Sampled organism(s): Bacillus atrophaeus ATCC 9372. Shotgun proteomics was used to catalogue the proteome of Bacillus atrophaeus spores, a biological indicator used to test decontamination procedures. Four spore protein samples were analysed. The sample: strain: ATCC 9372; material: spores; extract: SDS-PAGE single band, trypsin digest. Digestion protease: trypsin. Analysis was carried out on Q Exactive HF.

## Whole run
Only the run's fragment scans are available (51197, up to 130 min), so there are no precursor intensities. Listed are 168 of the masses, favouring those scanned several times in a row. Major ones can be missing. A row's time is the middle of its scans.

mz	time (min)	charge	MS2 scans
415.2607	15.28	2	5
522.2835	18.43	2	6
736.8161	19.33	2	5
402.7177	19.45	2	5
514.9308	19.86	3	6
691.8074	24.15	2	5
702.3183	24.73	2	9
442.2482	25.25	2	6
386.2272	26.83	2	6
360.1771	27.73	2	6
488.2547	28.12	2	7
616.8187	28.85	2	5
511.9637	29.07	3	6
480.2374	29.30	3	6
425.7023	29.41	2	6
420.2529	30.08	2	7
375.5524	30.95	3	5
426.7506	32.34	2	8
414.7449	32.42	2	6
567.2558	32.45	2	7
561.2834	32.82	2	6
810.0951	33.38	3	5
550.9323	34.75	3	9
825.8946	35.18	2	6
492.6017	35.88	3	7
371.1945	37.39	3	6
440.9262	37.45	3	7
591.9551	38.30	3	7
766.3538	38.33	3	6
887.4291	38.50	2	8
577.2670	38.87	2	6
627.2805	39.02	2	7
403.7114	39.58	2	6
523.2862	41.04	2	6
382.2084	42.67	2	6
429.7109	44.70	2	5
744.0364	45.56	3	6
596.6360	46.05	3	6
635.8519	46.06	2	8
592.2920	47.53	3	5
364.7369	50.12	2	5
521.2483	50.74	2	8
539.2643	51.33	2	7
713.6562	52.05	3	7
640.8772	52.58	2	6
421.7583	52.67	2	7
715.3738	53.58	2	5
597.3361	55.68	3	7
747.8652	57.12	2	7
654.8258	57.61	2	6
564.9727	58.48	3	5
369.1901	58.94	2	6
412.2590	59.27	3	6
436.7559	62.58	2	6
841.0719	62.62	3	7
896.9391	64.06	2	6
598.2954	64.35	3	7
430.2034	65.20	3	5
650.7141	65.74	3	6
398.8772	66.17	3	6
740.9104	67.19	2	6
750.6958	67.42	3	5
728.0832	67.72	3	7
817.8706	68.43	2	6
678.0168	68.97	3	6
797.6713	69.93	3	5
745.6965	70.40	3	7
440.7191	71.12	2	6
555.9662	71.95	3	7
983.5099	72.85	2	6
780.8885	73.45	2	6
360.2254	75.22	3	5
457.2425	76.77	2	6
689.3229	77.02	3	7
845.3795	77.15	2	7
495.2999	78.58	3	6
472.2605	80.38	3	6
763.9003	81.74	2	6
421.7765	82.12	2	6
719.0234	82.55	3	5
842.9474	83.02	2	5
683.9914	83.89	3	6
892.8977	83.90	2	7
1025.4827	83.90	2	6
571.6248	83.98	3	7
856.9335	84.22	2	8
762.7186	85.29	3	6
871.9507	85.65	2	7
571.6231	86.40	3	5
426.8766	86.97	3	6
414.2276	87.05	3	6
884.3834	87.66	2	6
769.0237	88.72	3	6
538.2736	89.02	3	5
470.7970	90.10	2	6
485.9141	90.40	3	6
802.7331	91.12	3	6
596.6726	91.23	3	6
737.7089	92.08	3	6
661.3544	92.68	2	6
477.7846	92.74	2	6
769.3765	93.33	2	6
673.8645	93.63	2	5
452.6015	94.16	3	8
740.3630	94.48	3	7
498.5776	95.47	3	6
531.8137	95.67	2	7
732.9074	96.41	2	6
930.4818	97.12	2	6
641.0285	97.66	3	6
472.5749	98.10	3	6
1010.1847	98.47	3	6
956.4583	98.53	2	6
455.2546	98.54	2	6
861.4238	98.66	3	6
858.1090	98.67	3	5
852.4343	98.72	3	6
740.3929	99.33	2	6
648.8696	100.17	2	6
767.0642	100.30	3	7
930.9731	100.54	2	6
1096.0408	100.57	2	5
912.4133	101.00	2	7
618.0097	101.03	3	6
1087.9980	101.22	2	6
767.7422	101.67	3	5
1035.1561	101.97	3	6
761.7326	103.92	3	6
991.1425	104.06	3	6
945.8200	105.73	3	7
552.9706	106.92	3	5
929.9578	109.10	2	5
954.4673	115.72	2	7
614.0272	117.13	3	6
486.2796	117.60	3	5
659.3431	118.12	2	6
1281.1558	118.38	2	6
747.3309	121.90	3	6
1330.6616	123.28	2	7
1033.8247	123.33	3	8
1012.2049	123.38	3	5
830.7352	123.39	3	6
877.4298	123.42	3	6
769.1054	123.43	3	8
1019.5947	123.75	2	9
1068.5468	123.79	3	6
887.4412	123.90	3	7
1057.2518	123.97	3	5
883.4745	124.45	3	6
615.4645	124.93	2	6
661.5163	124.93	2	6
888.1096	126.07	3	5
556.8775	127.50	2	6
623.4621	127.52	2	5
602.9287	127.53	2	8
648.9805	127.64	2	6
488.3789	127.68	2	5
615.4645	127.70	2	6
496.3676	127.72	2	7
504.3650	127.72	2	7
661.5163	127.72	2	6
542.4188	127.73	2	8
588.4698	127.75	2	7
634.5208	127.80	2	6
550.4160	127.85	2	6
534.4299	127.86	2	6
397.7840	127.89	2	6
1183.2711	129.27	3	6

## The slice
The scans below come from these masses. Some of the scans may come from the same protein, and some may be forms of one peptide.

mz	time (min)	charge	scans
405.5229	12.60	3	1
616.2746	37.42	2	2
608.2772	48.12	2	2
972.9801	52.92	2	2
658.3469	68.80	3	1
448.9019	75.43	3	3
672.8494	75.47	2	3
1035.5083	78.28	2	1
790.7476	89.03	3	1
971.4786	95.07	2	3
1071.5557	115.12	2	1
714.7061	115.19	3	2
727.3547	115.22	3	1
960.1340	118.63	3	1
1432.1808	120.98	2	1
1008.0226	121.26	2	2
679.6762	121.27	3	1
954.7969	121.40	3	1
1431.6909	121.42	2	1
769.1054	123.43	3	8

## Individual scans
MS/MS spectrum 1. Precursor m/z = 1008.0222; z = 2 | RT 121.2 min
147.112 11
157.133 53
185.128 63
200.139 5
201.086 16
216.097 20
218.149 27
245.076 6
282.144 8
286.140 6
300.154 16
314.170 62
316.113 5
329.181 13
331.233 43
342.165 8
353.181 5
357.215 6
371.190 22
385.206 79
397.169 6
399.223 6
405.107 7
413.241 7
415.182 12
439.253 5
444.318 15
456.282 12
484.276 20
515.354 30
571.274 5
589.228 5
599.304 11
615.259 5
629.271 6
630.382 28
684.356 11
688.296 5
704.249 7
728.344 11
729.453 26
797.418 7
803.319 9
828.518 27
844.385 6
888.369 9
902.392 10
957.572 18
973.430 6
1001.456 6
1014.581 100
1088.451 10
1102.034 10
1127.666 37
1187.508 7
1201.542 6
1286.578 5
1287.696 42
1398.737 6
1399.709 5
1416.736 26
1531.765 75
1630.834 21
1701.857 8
Ions assigned: y1 147.112, a2 157.133, b2 185.128, y2-H2O 200.139, internal EA 201.086, y2 218.149, internal DE 245.076, internal EAV-H2O 282.144, internal AVD 286.140, internal EAV 300.154, b3 314.170, y3 331.233, a4 357.215, b4 385.206, internal LGEV 399.223, internal DEC[Carbamidomethyl] 405.107, internal IEAV 413.241, internal EAVD 415.182, y4 444.318, a5 456.282, b5 484.276, y5 515.354, b6 599.304, y6 630.382, b7 728.344, y7 729.453, y8 828.518, b8 888.369, b9 1001.456, y10 1014.581, y11 1127.666, b12 1286.578, y12 1287.696, y13-H2O 1398.737, y13-NH3 1399.709, y13 1416.736, y14 1531.765, y15 1630.834, y16 1701.857
Best candidate: AIEAVDEC[Carbamidomethyl]LGEVVDAIIAK
P(correct): 0.99
Source protein: 2,3-bisphosphoglycerate-independent phosphoglycerate mutase (gpmI, A0ABN3ZDW6)

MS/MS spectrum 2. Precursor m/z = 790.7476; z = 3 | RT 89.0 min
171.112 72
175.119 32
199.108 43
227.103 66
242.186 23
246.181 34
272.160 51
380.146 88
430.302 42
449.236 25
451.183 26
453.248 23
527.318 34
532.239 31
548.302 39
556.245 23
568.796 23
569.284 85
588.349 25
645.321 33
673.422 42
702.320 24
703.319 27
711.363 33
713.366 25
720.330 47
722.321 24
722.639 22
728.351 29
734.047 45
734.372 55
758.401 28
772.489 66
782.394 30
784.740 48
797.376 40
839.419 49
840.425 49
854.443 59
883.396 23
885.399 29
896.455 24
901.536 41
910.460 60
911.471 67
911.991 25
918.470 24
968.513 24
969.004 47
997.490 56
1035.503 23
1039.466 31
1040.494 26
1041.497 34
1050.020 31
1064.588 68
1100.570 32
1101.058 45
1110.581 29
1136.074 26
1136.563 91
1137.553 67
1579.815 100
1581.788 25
Ions assigned: b2 171.112, y2 246.181, b3 272.160, internal TYD 380.146, y4 430.302, internal ATYD 451.183, y5-H2O 527.318, b5-H2O 532.239, b6-H2O 645.321, y6 673.422, y19+++ 734.047, y7 772.489, prec-H2O+++ 784.740, y15++ 854.443, y8 901.536, y17++ 968.513, b18-H2O++ 997.490, y18++ 1050.020, y9 1064.588, y19++ 1100.570, y20++ 1136.074, y14 1579.815
Best candidate: VATYDLKPEMSAYEVKDALVK
P(correct): 0.99
Source protein: 2,3-bisphosphoglycerate-independent phosphoglycerate mutase (gpmI, A0ABN3ZDW6)
Likely interfering peptide: SPMVGTFYSSSSPEAGAYVSAGSK, 3+, precursor 789.70. Ions: y5 449.236, y6 548.302, y7 711.363, y9 839.419, b8 883.396, y10 910.460, y12 1136.563

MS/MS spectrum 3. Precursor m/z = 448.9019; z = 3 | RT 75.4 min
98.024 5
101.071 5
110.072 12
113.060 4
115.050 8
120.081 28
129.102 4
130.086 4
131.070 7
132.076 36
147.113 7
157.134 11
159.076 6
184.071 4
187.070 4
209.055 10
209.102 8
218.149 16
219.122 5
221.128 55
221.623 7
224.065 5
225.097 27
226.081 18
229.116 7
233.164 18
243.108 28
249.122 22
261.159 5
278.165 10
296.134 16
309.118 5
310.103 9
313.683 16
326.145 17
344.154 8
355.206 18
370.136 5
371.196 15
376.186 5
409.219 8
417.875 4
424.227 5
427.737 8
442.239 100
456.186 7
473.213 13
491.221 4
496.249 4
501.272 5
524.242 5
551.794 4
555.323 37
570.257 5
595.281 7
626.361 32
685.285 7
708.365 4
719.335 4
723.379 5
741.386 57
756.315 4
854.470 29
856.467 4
Ions assigned: Imm-Q 101.071, Imm-H 110.072, Imm-F 120.081, y1-H2O 129.102, y1-NH3 130.086, y1 147.113, internal DA-CO 159.076, internal DA 187.070, internal HA 209.102, y2 218.149, internal TF-CO 221.128, y4++ 221.623, b2-H2O 225.097, b2-NH3 226.081, internal LD 229.116, internal FL-CO 233.164, b2 243.108, internal TF 249.122, internal FL 261.159, y5++ 278.165, internal SHA 296.134, y6++ 313.683, b3-H2O 326.145, b3 344.154, y3 355.206, y7++ 371.196, internal FLD 376.186, internal AISH 409.219, y4-H2O 424.227, y8++ 427.737, y4 442.239, b4-H2O 473.213, b4 491.221, y9++ 501.272, y10++ 551.794, y5 555.323, y6 626.361, b6 719.335, y7-H2O 723.379, y7 741.386, y8 854.470
Best candidate: NQTFLDAISHAK
P(correct): 0.99
Source protein: 2,3-bisphosphoglycerate-independent phosphoglycerate mutase (gpmI, A0ABN3ZDW6)

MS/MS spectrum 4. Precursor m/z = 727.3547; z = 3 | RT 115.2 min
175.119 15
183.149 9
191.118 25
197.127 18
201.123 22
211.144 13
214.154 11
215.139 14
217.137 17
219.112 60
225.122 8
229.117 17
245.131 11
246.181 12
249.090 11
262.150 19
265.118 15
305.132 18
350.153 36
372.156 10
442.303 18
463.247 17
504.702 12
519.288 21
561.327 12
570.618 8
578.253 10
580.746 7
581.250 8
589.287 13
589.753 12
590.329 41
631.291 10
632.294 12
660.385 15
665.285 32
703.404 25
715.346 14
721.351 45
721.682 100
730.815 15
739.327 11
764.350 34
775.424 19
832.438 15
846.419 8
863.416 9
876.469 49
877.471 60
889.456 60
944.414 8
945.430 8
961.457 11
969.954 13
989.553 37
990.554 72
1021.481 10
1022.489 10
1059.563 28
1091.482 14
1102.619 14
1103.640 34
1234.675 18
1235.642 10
Ions assigned: y1 175.119, a2 214.154, b2-NH3 225.122, y5 519.288, y6 590.329, y7 703.404, prec-H2O+++ 721.351, prec-NH3+++ 721.682, y8 832.438, y16-H2O++ 846.419, y18-NH3++ 961.457, y18++ 969.954, y11 1059.563
Best candidate: QLNDQIEEIGIGEIASISGR + a calcium ion in place of two protons (+37.947 Da) (site open)
P(correct): 0.40
Also possible: something unlisted, probability 0.60
Source protein: 2,3-bisphosphoglycerate-independent phosphoglycerate mutase (gpmI, A0ABN3ZDW6), if the peptide is right

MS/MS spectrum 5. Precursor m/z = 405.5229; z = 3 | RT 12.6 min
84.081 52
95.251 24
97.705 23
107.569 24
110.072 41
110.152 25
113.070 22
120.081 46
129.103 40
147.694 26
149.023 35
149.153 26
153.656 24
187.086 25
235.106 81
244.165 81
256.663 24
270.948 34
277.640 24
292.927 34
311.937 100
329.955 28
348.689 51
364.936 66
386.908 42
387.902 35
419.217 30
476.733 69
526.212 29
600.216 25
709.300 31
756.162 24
Ions assigned: Imm-K-NH3 84.081, Imm-H 110.072, Imm-F 120.081, y1-H2O 129.103, a2 235.106, y2 244.165, y7++ 419.217, y8++ 476.733, b9-NH3++ 526.212
Best candidate: DFDRGENHPK
P(correct): 0.90
Source protein: 2,3-bisphosphoglycerate-independent phosphoglycerate mutase (gpmI, A0ABN3ZDW6)

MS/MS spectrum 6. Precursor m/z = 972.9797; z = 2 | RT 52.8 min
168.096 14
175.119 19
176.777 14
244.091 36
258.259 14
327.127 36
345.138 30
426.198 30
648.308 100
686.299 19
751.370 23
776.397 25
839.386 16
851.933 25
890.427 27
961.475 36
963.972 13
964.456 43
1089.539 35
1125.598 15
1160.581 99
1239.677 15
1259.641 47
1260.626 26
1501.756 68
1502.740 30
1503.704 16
Ions assigned: y1 175.119, b2 244.091, b3-H2O 327.127, b3 345.138, b4-H2O 426.198, y5 648.308, b7 686.299, y14++ 751.370, y6 776.397, b9-NH3 839.386, y7 890.427, y8 961.475, prec-H2O++ 963.972, prec-NH3++ 964.456, y9 1089.539, y10 1160.581, y11 1259.641, y14 1501.756
Best candidate: NETVGNAVAQANKPNFDR
P(correct): 0.99
Source protein: 2,3-bisphosphoglycerate-independent phosphoglycerate mutase (gpmI, A0ABN3ZDW6)

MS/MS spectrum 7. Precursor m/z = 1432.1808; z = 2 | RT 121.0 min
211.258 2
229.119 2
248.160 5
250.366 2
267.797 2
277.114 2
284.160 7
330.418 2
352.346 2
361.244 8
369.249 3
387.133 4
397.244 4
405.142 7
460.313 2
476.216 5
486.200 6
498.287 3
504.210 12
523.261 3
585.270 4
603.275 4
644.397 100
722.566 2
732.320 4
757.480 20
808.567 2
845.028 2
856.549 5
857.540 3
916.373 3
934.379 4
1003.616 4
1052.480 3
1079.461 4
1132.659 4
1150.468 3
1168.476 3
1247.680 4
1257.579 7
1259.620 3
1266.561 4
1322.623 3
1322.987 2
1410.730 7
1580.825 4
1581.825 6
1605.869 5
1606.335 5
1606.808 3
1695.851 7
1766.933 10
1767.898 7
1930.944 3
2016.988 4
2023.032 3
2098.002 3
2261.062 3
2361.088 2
Ions assigned: internal VE 229.119, y2 248.160, internal PSV 284.160, y3 361.244, b4-H2O 387.133, internal VIPS 397.244, b4 405.142, y4 460.313, a5 476.216, b5-H2O 486.200, internal PSVIT 498.287, b5 504.210, b6-H2O 585.270, b6 603.275, y6 644.397, b7 732.320, y7 757.480, y8 856.549, b9-H2O 916.373, b9 934.379, y9 1003.616, y10 1132.659, b11-H2O 1150.468, b11 1168.476, y11 1247.680, y12 1410.730, y16 1766.933, y18 2016.988, y20 2261.062
Best candidate: SAMDVVEDSYAN[Deamidated]GIYDEFVIPSVITK
P(correct): 0.55
Also possible: something unlisted, probability 0.45
Source protein: 2,3-bisphosphoglycerate-independent phosphoglycerate mutase (gpmI, A0ABN3ZDW6), if the peptide is right

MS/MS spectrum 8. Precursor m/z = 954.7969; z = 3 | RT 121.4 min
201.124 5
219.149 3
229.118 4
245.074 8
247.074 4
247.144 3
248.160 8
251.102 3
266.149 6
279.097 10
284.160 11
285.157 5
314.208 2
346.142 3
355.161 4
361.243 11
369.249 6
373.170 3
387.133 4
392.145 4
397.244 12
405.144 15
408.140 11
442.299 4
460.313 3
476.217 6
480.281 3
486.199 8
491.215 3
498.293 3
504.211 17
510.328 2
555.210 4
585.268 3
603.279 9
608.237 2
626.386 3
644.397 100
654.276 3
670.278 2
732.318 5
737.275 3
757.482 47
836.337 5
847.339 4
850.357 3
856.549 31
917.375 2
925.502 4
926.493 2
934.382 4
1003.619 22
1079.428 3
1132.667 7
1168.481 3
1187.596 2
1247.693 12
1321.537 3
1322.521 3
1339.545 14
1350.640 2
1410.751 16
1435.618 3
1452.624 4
Ions assigned: internal VE-CO 201.124, internal FV-CO 219.149, internal VE 229.118, internal ED 245.074, internal MD 247.074, internal FV 247.144, y2 248.160, internal SY 251.102, internal PSV-H2O 266.149, internal YD 279.097, internal PSV 284.160, internal NGI 285.157, internal VIT 314.208, internal MDV 346.142, y3 361.243, b4-H2O 387.133, internal DEF 392.145, internal VIPS 397.244, b4 405.144, internal YDE 408.140, y4-H2O 442.299, y4 460.313, a5 476.217, b5-H2O 486.199, internal DEFV 491.215, internal PSVIT 498.293, b5 504.211, internal YDEF 555.210, b6-H2O 585.268, b6 603.279, y6-H2O 626.386, y6 644.397, b7 732.318, y7 757.482, y8 856.549, b9 934.382, y9 1003.619, b10-H2O 1079.428, y10 1132.667, b11 1168.481, y11 1247.693, b13-H2O 1321.537, b13-NH3 1322.521, b13 1339.545, y12 1410.751, b14 1452.624
Best candidate: SAMDVVEDSYANGIYDEFVIPSVITK
P(correct): 0.99
Source protein: 2,3-bisphosphoglycerate-independent phosphoglycerate mutase (gpmI, A0ABN3ZDW6)

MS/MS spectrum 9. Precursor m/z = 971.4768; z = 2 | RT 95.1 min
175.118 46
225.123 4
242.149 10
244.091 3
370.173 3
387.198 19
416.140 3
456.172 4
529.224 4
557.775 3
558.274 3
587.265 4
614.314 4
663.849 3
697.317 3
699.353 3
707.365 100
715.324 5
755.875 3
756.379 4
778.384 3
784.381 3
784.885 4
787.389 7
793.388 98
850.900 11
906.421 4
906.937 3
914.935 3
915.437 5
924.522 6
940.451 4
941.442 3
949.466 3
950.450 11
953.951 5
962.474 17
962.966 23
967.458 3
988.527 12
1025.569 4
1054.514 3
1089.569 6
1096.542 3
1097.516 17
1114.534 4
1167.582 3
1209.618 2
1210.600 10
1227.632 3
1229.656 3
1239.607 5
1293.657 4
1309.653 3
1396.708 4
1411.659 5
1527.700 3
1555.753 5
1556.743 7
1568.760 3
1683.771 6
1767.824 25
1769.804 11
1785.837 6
Ions assigned: y1 175.118, b2-NH3 225.123, b2 242.149, internal QD 244.091, y3-NH3 370.173, y3 387.198, internal QDGD 416.140, b5 529.224, y8++ 557.775, y8++ isotope 558.274, y9++ 614.314, y10++ 663.849, b7-H2O 697.317, y11++ 707.365, b7 715.324, y12-H2O++ 755.875, y12-H2O++ isotope 756.379, b13++ 778.384, y13-H2O++ 784.381, y13-NH3++ 784.885, y6-NH3 787.389, y13++ 793.388, y14++ 850.900, y15-NH3++ 906.421, y15++ 914.935, y15++ isotope 915.437, y7-H2O 949.466, y7-NH3 950.450, prec-H2O++ 962.474, prec-NH3++ 962.966, y8-H2O 1096.542, y8-NH3 1097.516, y8 1114.534, y9-H2O 1209.618, y9-NH3 1210.600, y9 1227.632, y10-NH3 1309.653, y11-NH3 1396.708, b13 1555.753, y13-NH3 1568.760, y14-NH3 1683.771, b15 1767.824
Best candidate: IQDGDSVIFYNFRPDR
P(correct): 0.99
Source protein: 2,3-bisphosphoglycerate-independent phosphoglycerate mutase (gpmI, A0ABN3ZDW6)

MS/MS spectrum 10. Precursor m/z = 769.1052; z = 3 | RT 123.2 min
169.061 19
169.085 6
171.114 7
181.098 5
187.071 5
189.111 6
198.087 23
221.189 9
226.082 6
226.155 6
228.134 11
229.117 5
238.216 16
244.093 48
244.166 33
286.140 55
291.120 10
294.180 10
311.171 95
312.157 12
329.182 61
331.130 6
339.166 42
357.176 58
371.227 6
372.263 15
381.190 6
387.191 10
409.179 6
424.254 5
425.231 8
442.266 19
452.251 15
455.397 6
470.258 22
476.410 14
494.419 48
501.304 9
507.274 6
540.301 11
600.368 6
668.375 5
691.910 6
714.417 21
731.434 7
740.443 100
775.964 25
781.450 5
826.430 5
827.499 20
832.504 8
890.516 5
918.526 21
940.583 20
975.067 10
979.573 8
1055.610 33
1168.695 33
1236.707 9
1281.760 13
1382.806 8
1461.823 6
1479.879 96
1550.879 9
Ions assigned: b2-H2O 169.061, internal GI 171.114, b2 187.071, b3-H2O 226.082, y2-H2O 226.155, internal LN 228.134, internal DL 229.117, b3 244.093, y2 244.166, internal LGD 286.140, a4 329.182, b4-H2O 339.166, b4 357.176, y3 372.263, a5 442.266, b5-H2O 452.251, b5 470.258, y4 501.304, internal PTLLD 540.301, y5 600.368, y12++ 691.910, y6 714.417, y13-H2O++ 731.434, y13++ 740.443, y14++ 775.964, b9 826.430, y7 827.499, y15++ 832.504, y17++ 918.526, y8 940.583, y18++ 975.067, y9 1055.610, y10 1168.695, y13 1479.879
Best candidate: EGGILGDLAPTLLDLLNVEKPK
P(correct): 0.99
Source protein: 2,3-bisphosphoglycerate-independent phosphoglycerate mutase (gpmI, A0ABN3ZDW6)

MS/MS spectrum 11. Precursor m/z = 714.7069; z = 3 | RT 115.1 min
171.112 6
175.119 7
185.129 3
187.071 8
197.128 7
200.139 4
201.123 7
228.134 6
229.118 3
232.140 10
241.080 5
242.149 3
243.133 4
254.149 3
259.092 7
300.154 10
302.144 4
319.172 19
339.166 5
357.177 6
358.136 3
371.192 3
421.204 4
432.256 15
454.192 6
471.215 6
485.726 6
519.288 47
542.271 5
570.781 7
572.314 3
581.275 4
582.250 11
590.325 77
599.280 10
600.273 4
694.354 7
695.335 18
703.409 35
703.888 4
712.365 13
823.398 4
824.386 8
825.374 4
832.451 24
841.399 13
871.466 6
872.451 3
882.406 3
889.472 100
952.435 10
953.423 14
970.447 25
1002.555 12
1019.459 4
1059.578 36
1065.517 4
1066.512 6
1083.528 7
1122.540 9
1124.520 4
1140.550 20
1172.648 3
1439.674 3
Ions assigned: internal IG 171.112, y1 175.119, internal IA 185.129, internal GE 187.071, internal LN-CO 200.139, internal SI 201.123, internal LN 228.134, y2 232.140, internal EE-H2O 241.080, b2 242.149, internal IE 243.133, internal EE 259.092, internal EIG 300.154, y3-NH3 302.144, y3 319.172, b3-NH3 339.166, internal DQI 357.177, internal NDQ 358.136, internal QIE 371.192, y4 432.256, b4-NH3 454.192, b4 471.215, y5 519.288, y6-H2O 572.314, b5-NH3 582.250, y6 590.325, b5 599.280, b6-H2O 694.354, b6-NH3 695.335, y7 703.409, b6 712.365, b7-H2O 823.398, y8 832.451, b7 841.399, y9-H2O 871.466, y9-NH3 872.451, y9 889.472, b8-H2O 952.435, b8-NH3 953.423, b8 970.447, y10 1002.555, y11 1059.578, b9-H2O 1065.517, b9-NH3 1066.512, b9 1083.528, b10-H2O 1122.540, b10 1140.550
Best candidate: QLNDQIEEIGIGEIASISGR
P(correct): 0.99
Source protein: 2,3-bisphosphoglycerate-independent phosphoglycerate mutase (gpmI, A0ABN3ZDW6)

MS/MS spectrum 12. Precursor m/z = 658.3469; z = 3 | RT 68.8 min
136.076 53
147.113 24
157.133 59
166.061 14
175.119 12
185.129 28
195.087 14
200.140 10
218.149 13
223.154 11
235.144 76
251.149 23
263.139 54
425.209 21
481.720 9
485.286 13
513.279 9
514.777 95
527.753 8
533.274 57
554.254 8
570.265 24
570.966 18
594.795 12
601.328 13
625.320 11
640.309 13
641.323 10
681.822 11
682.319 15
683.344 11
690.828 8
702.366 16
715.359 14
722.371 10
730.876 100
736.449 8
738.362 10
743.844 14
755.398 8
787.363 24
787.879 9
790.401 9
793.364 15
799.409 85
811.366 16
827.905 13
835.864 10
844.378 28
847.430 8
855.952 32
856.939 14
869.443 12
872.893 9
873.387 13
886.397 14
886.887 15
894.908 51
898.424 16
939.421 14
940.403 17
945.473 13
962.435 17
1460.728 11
Ions assigned: Imm-Y 136.076, y1 147.113, internal HG 195.087, y2-H2O 200.140, y2 218.149, internal IH-CO 223.154, a2 235.144, internal IH 251.149, b2 263.139, a4 485.286, b4 513.279, y10++ 514.777, y15+++ 533.274, y16+++ 570.966, y6 601.328, y17+++ 625.320, y13++ 702.366, b13++ 715.359, y14-NH3++ 722.371, y14++ 730.876, y15-H2O++ 790.401, y15++ 799.409, b15++ 827.905, y16-NH3++ 847.430, y16++ 855.952, b16-H2O++ 869.443, b8 945.473, y14 1460.728
Best candidate: VYIHGFLDGRDVGPQTAK
P(correct): 0.99
Source protein: 2,3-bisphosphoglycerate-independent phosphoglycerate mutase (gpmI, A0ABN3ZDW6)

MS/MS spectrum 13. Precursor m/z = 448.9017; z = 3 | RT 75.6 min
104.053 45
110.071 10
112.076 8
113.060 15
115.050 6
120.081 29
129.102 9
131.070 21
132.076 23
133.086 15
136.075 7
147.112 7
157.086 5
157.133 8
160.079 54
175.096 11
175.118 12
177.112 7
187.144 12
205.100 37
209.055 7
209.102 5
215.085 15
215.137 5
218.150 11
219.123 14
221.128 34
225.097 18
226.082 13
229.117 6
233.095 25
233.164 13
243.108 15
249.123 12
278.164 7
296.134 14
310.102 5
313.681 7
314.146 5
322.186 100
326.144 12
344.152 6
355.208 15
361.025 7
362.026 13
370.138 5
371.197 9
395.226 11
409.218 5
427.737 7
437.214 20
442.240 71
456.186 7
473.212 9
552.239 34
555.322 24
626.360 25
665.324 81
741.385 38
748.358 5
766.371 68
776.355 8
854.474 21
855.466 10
Same precursor as scan 3 and at about the same time. Recurring here: scan 3's y5, y5++, y6, y6++, y7, y7++, y8 and y8++.
Ions assigned: Imm-H 110.071, Imm-F 120.081, y1-H2O 129.102, y1 147.112, y2 218.150, b2-H2O 225.097, b2-NH3 226.082, b2 243.108, y5++ 278.164, internal SHA 296.134, y6++ 313.681, b3-H2O 326.144, b3 344.152, y3 355.208, y7++ 371.197, internal AISH 409.218, y8++ 427.737, y4 442.240, b4-H2O 473.212, y5 555.322, y6 626.360, y7 741.385, y8 854.474
Best candidate: NQTFLDAISHAK
P(correct): 0.99
Source protein: 2,3-bisphosphoglycerate-independent phosphoglycerate mutase (gpmI, A0ABN3ZDW6)

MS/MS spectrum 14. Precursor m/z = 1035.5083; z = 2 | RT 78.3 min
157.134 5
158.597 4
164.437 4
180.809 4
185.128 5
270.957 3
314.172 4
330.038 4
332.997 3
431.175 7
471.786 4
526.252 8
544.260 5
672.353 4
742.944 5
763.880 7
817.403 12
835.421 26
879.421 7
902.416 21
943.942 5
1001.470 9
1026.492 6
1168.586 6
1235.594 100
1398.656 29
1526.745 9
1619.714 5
Ions assigned: a2 157.134, b2 185.128, b3 314.172, internal AETE 431.175, b5-H2O 526.252, b5 544.260, b6 672.353, y13++ 763.880, b7-H2O 817.403, b7 835.421, y8 902.416, prec-H2O++ 1026.492, b10 1168.586, y11 1235.594, y12 1398.656, y13 1526.745
Best candidate: IAETEKYPHVTFFMSGGR
P(correct): 0.90
Source protein: 2,3-bisphosphoglycerate-independent phosphoglycerate mutase (gpmI, A0ABN3ZDW6)

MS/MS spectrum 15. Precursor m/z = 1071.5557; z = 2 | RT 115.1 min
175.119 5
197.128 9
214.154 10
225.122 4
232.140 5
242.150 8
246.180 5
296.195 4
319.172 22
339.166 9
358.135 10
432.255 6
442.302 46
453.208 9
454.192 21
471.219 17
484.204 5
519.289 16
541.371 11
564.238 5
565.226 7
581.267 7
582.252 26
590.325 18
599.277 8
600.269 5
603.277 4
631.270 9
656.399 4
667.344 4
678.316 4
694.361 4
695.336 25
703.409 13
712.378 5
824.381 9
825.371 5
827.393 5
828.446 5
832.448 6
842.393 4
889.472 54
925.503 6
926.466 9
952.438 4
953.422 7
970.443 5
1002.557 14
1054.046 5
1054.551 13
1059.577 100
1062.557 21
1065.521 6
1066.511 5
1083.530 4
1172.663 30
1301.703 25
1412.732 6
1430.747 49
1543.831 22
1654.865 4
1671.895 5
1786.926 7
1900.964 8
The same neutral mass as scan 11, at another charge and at about the same time. Recurring here: scan 11's y4, y5, y6, y7, y8, y9, y10 and y11.
Ions assigned: y1 175.119, a2 214.154, b2-NH3 225.122, y2 232.140, b2 242.150, y3 319.172, b3-NH3 339.166, internal NDQ 358.135, y4 432.255, b4-H2O 453.208, b4-NH3 454.192, b4 471.219, y5 519.289, b5-H2O 581.267, b5-NH3 582.252, y6 590.325, b5 599.277, b6-NH3 695.336, y7 703.409, b7-NH3 824.381, y8 832.448, y9 889.472, b8-H2O 952.438, b8-NH3 953.422, b8 970.443, y10 1002.557, y11 1059.577, prec-H2O++ 1062.557, b9-H2O 1065.521, b9-NH3 1066.511, b9 1083.530, y12 1172.663, y13 1301.703, y14-H2O 1412.732, y14 1430.747, y15 1543.831, y16-NH3 1654.865, y16 1671.895, y17 1786.926, y18 1900.964
Best candidate: QLNDQIEEIGIGEIASISGR
P(correct): 0.99
Source protein: 2,3-bisphosphoglycerate-independent phosphoglycerate mutase (gpmI, A0ABN3ZDW6)

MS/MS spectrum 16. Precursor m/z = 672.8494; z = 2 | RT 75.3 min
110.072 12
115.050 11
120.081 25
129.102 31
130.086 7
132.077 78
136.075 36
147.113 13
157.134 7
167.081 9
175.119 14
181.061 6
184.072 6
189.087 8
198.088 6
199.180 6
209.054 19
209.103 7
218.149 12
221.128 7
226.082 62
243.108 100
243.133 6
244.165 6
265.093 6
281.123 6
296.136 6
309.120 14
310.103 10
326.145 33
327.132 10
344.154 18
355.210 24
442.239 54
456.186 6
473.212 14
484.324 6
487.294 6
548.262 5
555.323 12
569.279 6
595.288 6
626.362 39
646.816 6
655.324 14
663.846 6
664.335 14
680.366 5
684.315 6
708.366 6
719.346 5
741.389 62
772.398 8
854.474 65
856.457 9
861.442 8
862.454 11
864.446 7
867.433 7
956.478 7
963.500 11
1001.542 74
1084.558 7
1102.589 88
The same neutral mass as scan 3, in a different charge state and at about the same time. Shared peaks include scan 3's y1, y2, y3, y4, y5, y6, y7 and y8.
Ions assigned: Imm-H 110.072, Imm-F 120.081, y1-H2O 129.102, y1-NH3 130.086, y1 147.113, internal HA 209.103, y2 218.149, b2-NH3 226.082, b2 243.108, internal SHA 296.136, b3-H2O 326.145, b3-NH3 327.132, b3 344.154, y3 355.210, y4 442.239, b4-H2O 473.212, y5 555.323, y6 626.362, prec-H2O++ 663.846, prec-NH3++ 664.335, b6 719.346, y7 741.389, y8 854.474, y9 1001.542, y10 1102.589
Best candidate: NQTFLDAISHAK
P(correct): 0.99
Source protein: 2,3-bisphosphoglycerate-independent phosphoglycerate mutase (gpmI, A0ABN3ZDW6)

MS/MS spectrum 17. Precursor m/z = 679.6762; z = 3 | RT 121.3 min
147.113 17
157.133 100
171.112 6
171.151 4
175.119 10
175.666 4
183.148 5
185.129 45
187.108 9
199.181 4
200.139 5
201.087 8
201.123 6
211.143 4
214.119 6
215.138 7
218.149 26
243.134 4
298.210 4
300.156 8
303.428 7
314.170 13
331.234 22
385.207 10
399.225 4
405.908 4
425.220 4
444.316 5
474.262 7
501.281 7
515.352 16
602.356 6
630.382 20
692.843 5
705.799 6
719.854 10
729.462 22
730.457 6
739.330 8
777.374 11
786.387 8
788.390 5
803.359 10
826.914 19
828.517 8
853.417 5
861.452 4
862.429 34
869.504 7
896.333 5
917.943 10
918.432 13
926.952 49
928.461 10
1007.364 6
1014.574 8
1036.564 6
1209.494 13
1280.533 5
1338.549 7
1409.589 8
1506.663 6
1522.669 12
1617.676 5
Compared with scan 1, this peptide measures about 21.98 Da heavier. Recurring here: that scan's y1, y2, y3, y4, y5, y6, y8 and y10.
Ions assigned: y1 147.113, a2 157.133, internal AV 171.112, b2 185.129, y2-H2O 200.139, internal EA 201.087, y2-NH3 201.123, internal IE-CO 215.138, y2 218.149, internal IE 243.134, internal AII 298.210, internal EAV 300.156, b3 314.170, y3 331.234, b4 385.207, internal LGEV 399.225, y4 444.316, y5 515.352, y6 630.382, y13++ 719.854, y14++ 777.374, y15++ 826.914, y8 828.517, y16-H2O++ 853.417, y16++ 862.429, y17-H2O++ 917.943, y17-NH3++ 918.432, y17++ 926.952, y10 1014.574, b11 1209.494, b14 1522.669
Best candidate: AIEAVDEC[Carbamidomethyl]LGEVVDAIIAK, carrying a sodium ion in place of a proton (+21.982 Da) at an undetermined site
P(correct): 0.90
Source protein: 2,3-bisphosphoglycerate-independent phosphoglycerate mutase (gpmI, A0ABN3ZDW6)

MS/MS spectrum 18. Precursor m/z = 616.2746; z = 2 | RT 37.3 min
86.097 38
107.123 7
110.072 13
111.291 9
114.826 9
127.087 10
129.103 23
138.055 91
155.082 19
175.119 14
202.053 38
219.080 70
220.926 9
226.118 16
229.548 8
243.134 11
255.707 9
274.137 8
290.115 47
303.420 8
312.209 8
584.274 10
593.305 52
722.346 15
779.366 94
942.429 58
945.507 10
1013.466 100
Ions assigned: b2-CH4SO 155.082, y1 175.119, b2 219.080, b3-CH4SO 226.118, b3 290.115, prec-CH4SO++ 584.274, y5 593.305, y6 722.346, y7 779.366, y8 942.429, y9 1013.466
Best candidate: AM[Oxidation]AYGEGPTYR
P(correct): 0.99
Source protein: 2,3-bisphosphoglycerate-independent phosphoglycerate mutase (gpmI, A0ABN3ZDW6)

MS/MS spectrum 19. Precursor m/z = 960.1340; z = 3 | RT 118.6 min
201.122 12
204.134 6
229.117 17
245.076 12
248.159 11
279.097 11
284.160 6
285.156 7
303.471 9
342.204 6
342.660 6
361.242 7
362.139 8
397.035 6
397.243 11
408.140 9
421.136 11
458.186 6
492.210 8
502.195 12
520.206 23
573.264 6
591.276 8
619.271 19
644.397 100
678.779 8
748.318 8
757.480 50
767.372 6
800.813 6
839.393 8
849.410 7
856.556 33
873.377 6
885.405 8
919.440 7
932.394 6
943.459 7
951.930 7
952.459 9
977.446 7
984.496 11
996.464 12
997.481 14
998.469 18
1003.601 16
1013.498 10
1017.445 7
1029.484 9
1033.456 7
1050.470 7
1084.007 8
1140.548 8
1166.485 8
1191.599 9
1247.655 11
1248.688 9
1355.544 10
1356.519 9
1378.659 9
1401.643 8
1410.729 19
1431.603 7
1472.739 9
Compared with scan 8, the neutral mass is about 16.01 Da heavier. Shared peaks include scan 8's y2, y3, y6, y7, y8, y9 and y12. Shifted by that mass: scan 8's b7 to 748.318, b13 to 1355.544.
Ions assigned: internal VE-CO 201.122, internal VE 229.117, internal ED 245.076, y2 248.159, internal YD 279.097, internal PSV 284.160, internal NGI 285.156, y3 361.242, internal M[Oxidation]DV 362.139, internal VIPS 397.243, internal YDE 408.140, b4 421.136, a5 492.210, b5-H2O 502.195, b5 520.206, a6 591.276, b6 619.271, y6 644.397, b7 748.318, y7 757.480, y8 856.556, y9 1003.601, b11-H2O 1166.485, b13 1355.544, y12 1410.729
Best candidate: SAM[Oxidation]DVVEDSYANGIYDEFVIPSVITK
P(correct): 0.90
Source protein: 2,3-bisphosphoglycerate-independent phosphoglycerate mutase (gpmI, A0ABN3ZDW6)

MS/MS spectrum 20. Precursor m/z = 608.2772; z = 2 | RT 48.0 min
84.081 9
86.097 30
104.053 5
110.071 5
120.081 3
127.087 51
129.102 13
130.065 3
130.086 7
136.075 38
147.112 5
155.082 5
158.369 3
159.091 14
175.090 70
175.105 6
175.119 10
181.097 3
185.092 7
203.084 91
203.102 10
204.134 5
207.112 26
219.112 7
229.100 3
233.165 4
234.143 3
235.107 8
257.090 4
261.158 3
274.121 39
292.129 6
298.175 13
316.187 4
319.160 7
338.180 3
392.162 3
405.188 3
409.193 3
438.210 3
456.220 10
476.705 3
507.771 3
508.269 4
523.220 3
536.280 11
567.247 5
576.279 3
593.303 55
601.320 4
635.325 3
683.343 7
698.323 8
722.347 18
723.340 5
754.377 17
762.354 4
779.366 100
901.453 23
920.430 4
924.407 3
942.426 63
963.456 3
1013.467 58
Compared with scan 18, this peptide measures about 15.99 Da lighter. Recurring here: that scan's y1, y5, y6, y7, y8 and y9. Shifted by that mass: that scan's b2 to 203.084, b3 to 274.121.
Ions assigned: Imm-M 104.053, internal GP-CO 127.087, Imm-Y 136.075, internal GP 155.082, a2 175.090, y1 175.119, b2 203.084, internal AY-CO 207.112, internal AY 235.107, b3 274.121, internal AYG 292.129, y2 338.180, y4 536.280, y5-NH3 576.279, y5 593.303, y6 722.347, y7 779.366, y8-H2O 924.407, y8 942.426, y9 1013.467
Best candidate: AMAYGEGPTYR
P(correct): 0.99
Source protein: 2,3-bisphosphoglycerate-independent phosphoglycerate mutase (gpmI, A0ABN3ZDW6)

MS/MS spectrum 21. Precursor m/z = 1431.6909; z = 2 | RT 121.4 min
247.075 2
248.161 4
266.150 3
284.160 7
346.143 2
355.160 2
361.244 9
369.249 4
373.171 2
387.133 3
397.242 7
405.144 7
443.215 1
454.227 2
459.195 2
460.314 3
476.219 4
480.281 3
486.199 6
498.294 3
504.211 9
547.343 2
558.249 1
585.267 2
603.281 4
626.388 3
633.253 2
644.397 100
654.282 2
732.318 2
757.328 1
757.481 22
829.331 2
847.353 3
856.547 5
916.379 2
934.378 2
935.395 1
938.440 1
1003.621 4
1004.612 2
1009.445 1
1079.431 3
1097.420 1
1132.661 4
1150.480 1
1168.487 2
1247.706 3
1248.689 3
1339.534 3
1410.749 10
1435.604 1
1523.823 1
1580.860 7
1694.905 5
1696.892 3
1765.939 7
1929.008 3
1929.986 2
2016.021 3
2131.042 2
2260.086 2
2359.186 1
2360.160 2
Same neutral mass as scan 8, at another charge and at about the same time. The peaks in common include scan 8's y4, y6, y7, y8, y9, y10, y11 and y12.
Ions assigned: internal MD 247.075, y2 248.161, internal PSV-H2O 266.150, internal PSV 284.160, internal MDV 346.143, y3 361.244, b4-H2O 387.133, internal VIPS 397.242, b4 405.144, internal DVVE 443.215, y4 460.314, a5 476.219, b5-H2O 486.199, internal PSVIT 498.294, b5 504.211, y5 547.343, b6-H2O 585.267, b6 603.281, y6-H2O 626.388, y6 644.397, b7 732.318, y7 757.481, b8-H2O 829.331, b8 847.353, y8 856.547, b9-H2O 916.379, b9 934.378, y9 1003.621, b10-H2O 1079.431, y10 1132.661, b11-H2O 1150.480, b11 1168.487, y11 1247.706, b13 1339.534, y12 1410.749, b14-NH3 1435.604, y13 1523.823, y14 1580.860, y15 1694.905, y16 1765.939, y17 1929.008, y18 2016.021, y19 2131.042, y20 2260.086, y21 2359.186
Best candidate: SAMDVVEDSYANGIYDEFVIPSVITK
P(correct): 0.99
Source protein: 2,3-bisphosphoglycerate-independent phosphoglycerate mutase (gpmI, A0ABN3ZDW6)

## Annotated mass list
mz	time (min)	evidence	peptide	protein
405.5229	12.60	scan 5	DFDRGENHPK	gpmI
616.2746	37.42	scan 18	AM[Oxidation]AYGEGPTYR	gpmI
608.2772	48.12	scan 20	AMAYGEGPTYR	gpmI
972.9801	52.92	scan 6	NETVGNAVAQANKPNFDR	gpmI
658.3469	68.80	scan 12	VYIHGFLDGRDVGPQTAK	gpmI
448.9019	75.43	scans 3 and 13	NQTFLDAISHAK	gpmI
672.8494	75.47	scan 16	NQTFLDAISHAK	gpmI
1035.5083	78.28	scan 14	IAETEKYPHVTFFMSGGR	gpmI
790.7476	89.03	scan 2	VATYDLKPEMSAYEVKDALVK	gpmI
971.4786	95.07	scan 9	IQDGDSVIFYNFRPDR	gpmI
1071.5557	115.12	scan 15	QLNDQIEEIGIGEIASISGR	gpmI
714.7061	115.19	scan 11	QLNDQIEEIGIGEIASISGR	gpmI
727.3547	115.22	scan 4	QLNDQIEEIGIGEIASISGR with a calcium ion in place of two protons (+37.947 Da); the site is not settled (only a guess)	gpmI, if the peptide is right
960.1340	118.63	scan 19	SAM[Oxidation]DVVEDSYANGIYDEFVIPSVITK	gpmI
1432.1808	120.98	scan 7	SAMDVVEDSYAN[Deamidated]GIYDEFVIPSVITK (uncertain)	gpmI, if the peptide is right
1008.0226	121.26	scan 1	AIEAVDEC[Carbamidomethyl]LGEVVDAIIAK	gpmI
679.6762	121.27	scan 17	AIEAVDEC[Carbamidomethyl]LGEVVDAIIAK, carrying a sodium ion in place of a proton (+21.982 Da) at an undetermined site	gpmI
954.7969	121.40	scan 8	SAMDVVEDSYANGIYDEFVIPSVITK	gpmI
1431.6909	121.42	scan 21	SAMDVVEDSYANGIYDEFVIPSVITK	gpmI
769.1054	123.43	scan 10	EGGILGDLAPTLLDLLNVEKPK	gpmI

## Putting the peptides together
- Scans 1, 2, 3, 5, 6, 8, 9, 10, 11, 12, 13, 14, 15, 16, 17, 18, 19, 20 and 21: 12 peptides of 2,3-bisphosphoglycerate-independent phosphoglycerate mutase (gpmI, A0ABN3ZDW6). These scans cover residues 18-35, 94-105, 144-161, 166-185, 204-240, 249-264, 279-288, 331-348, 365-385, 417-435 and 480-501 of its 511 residues. Scans 4 and 7 may belong here too.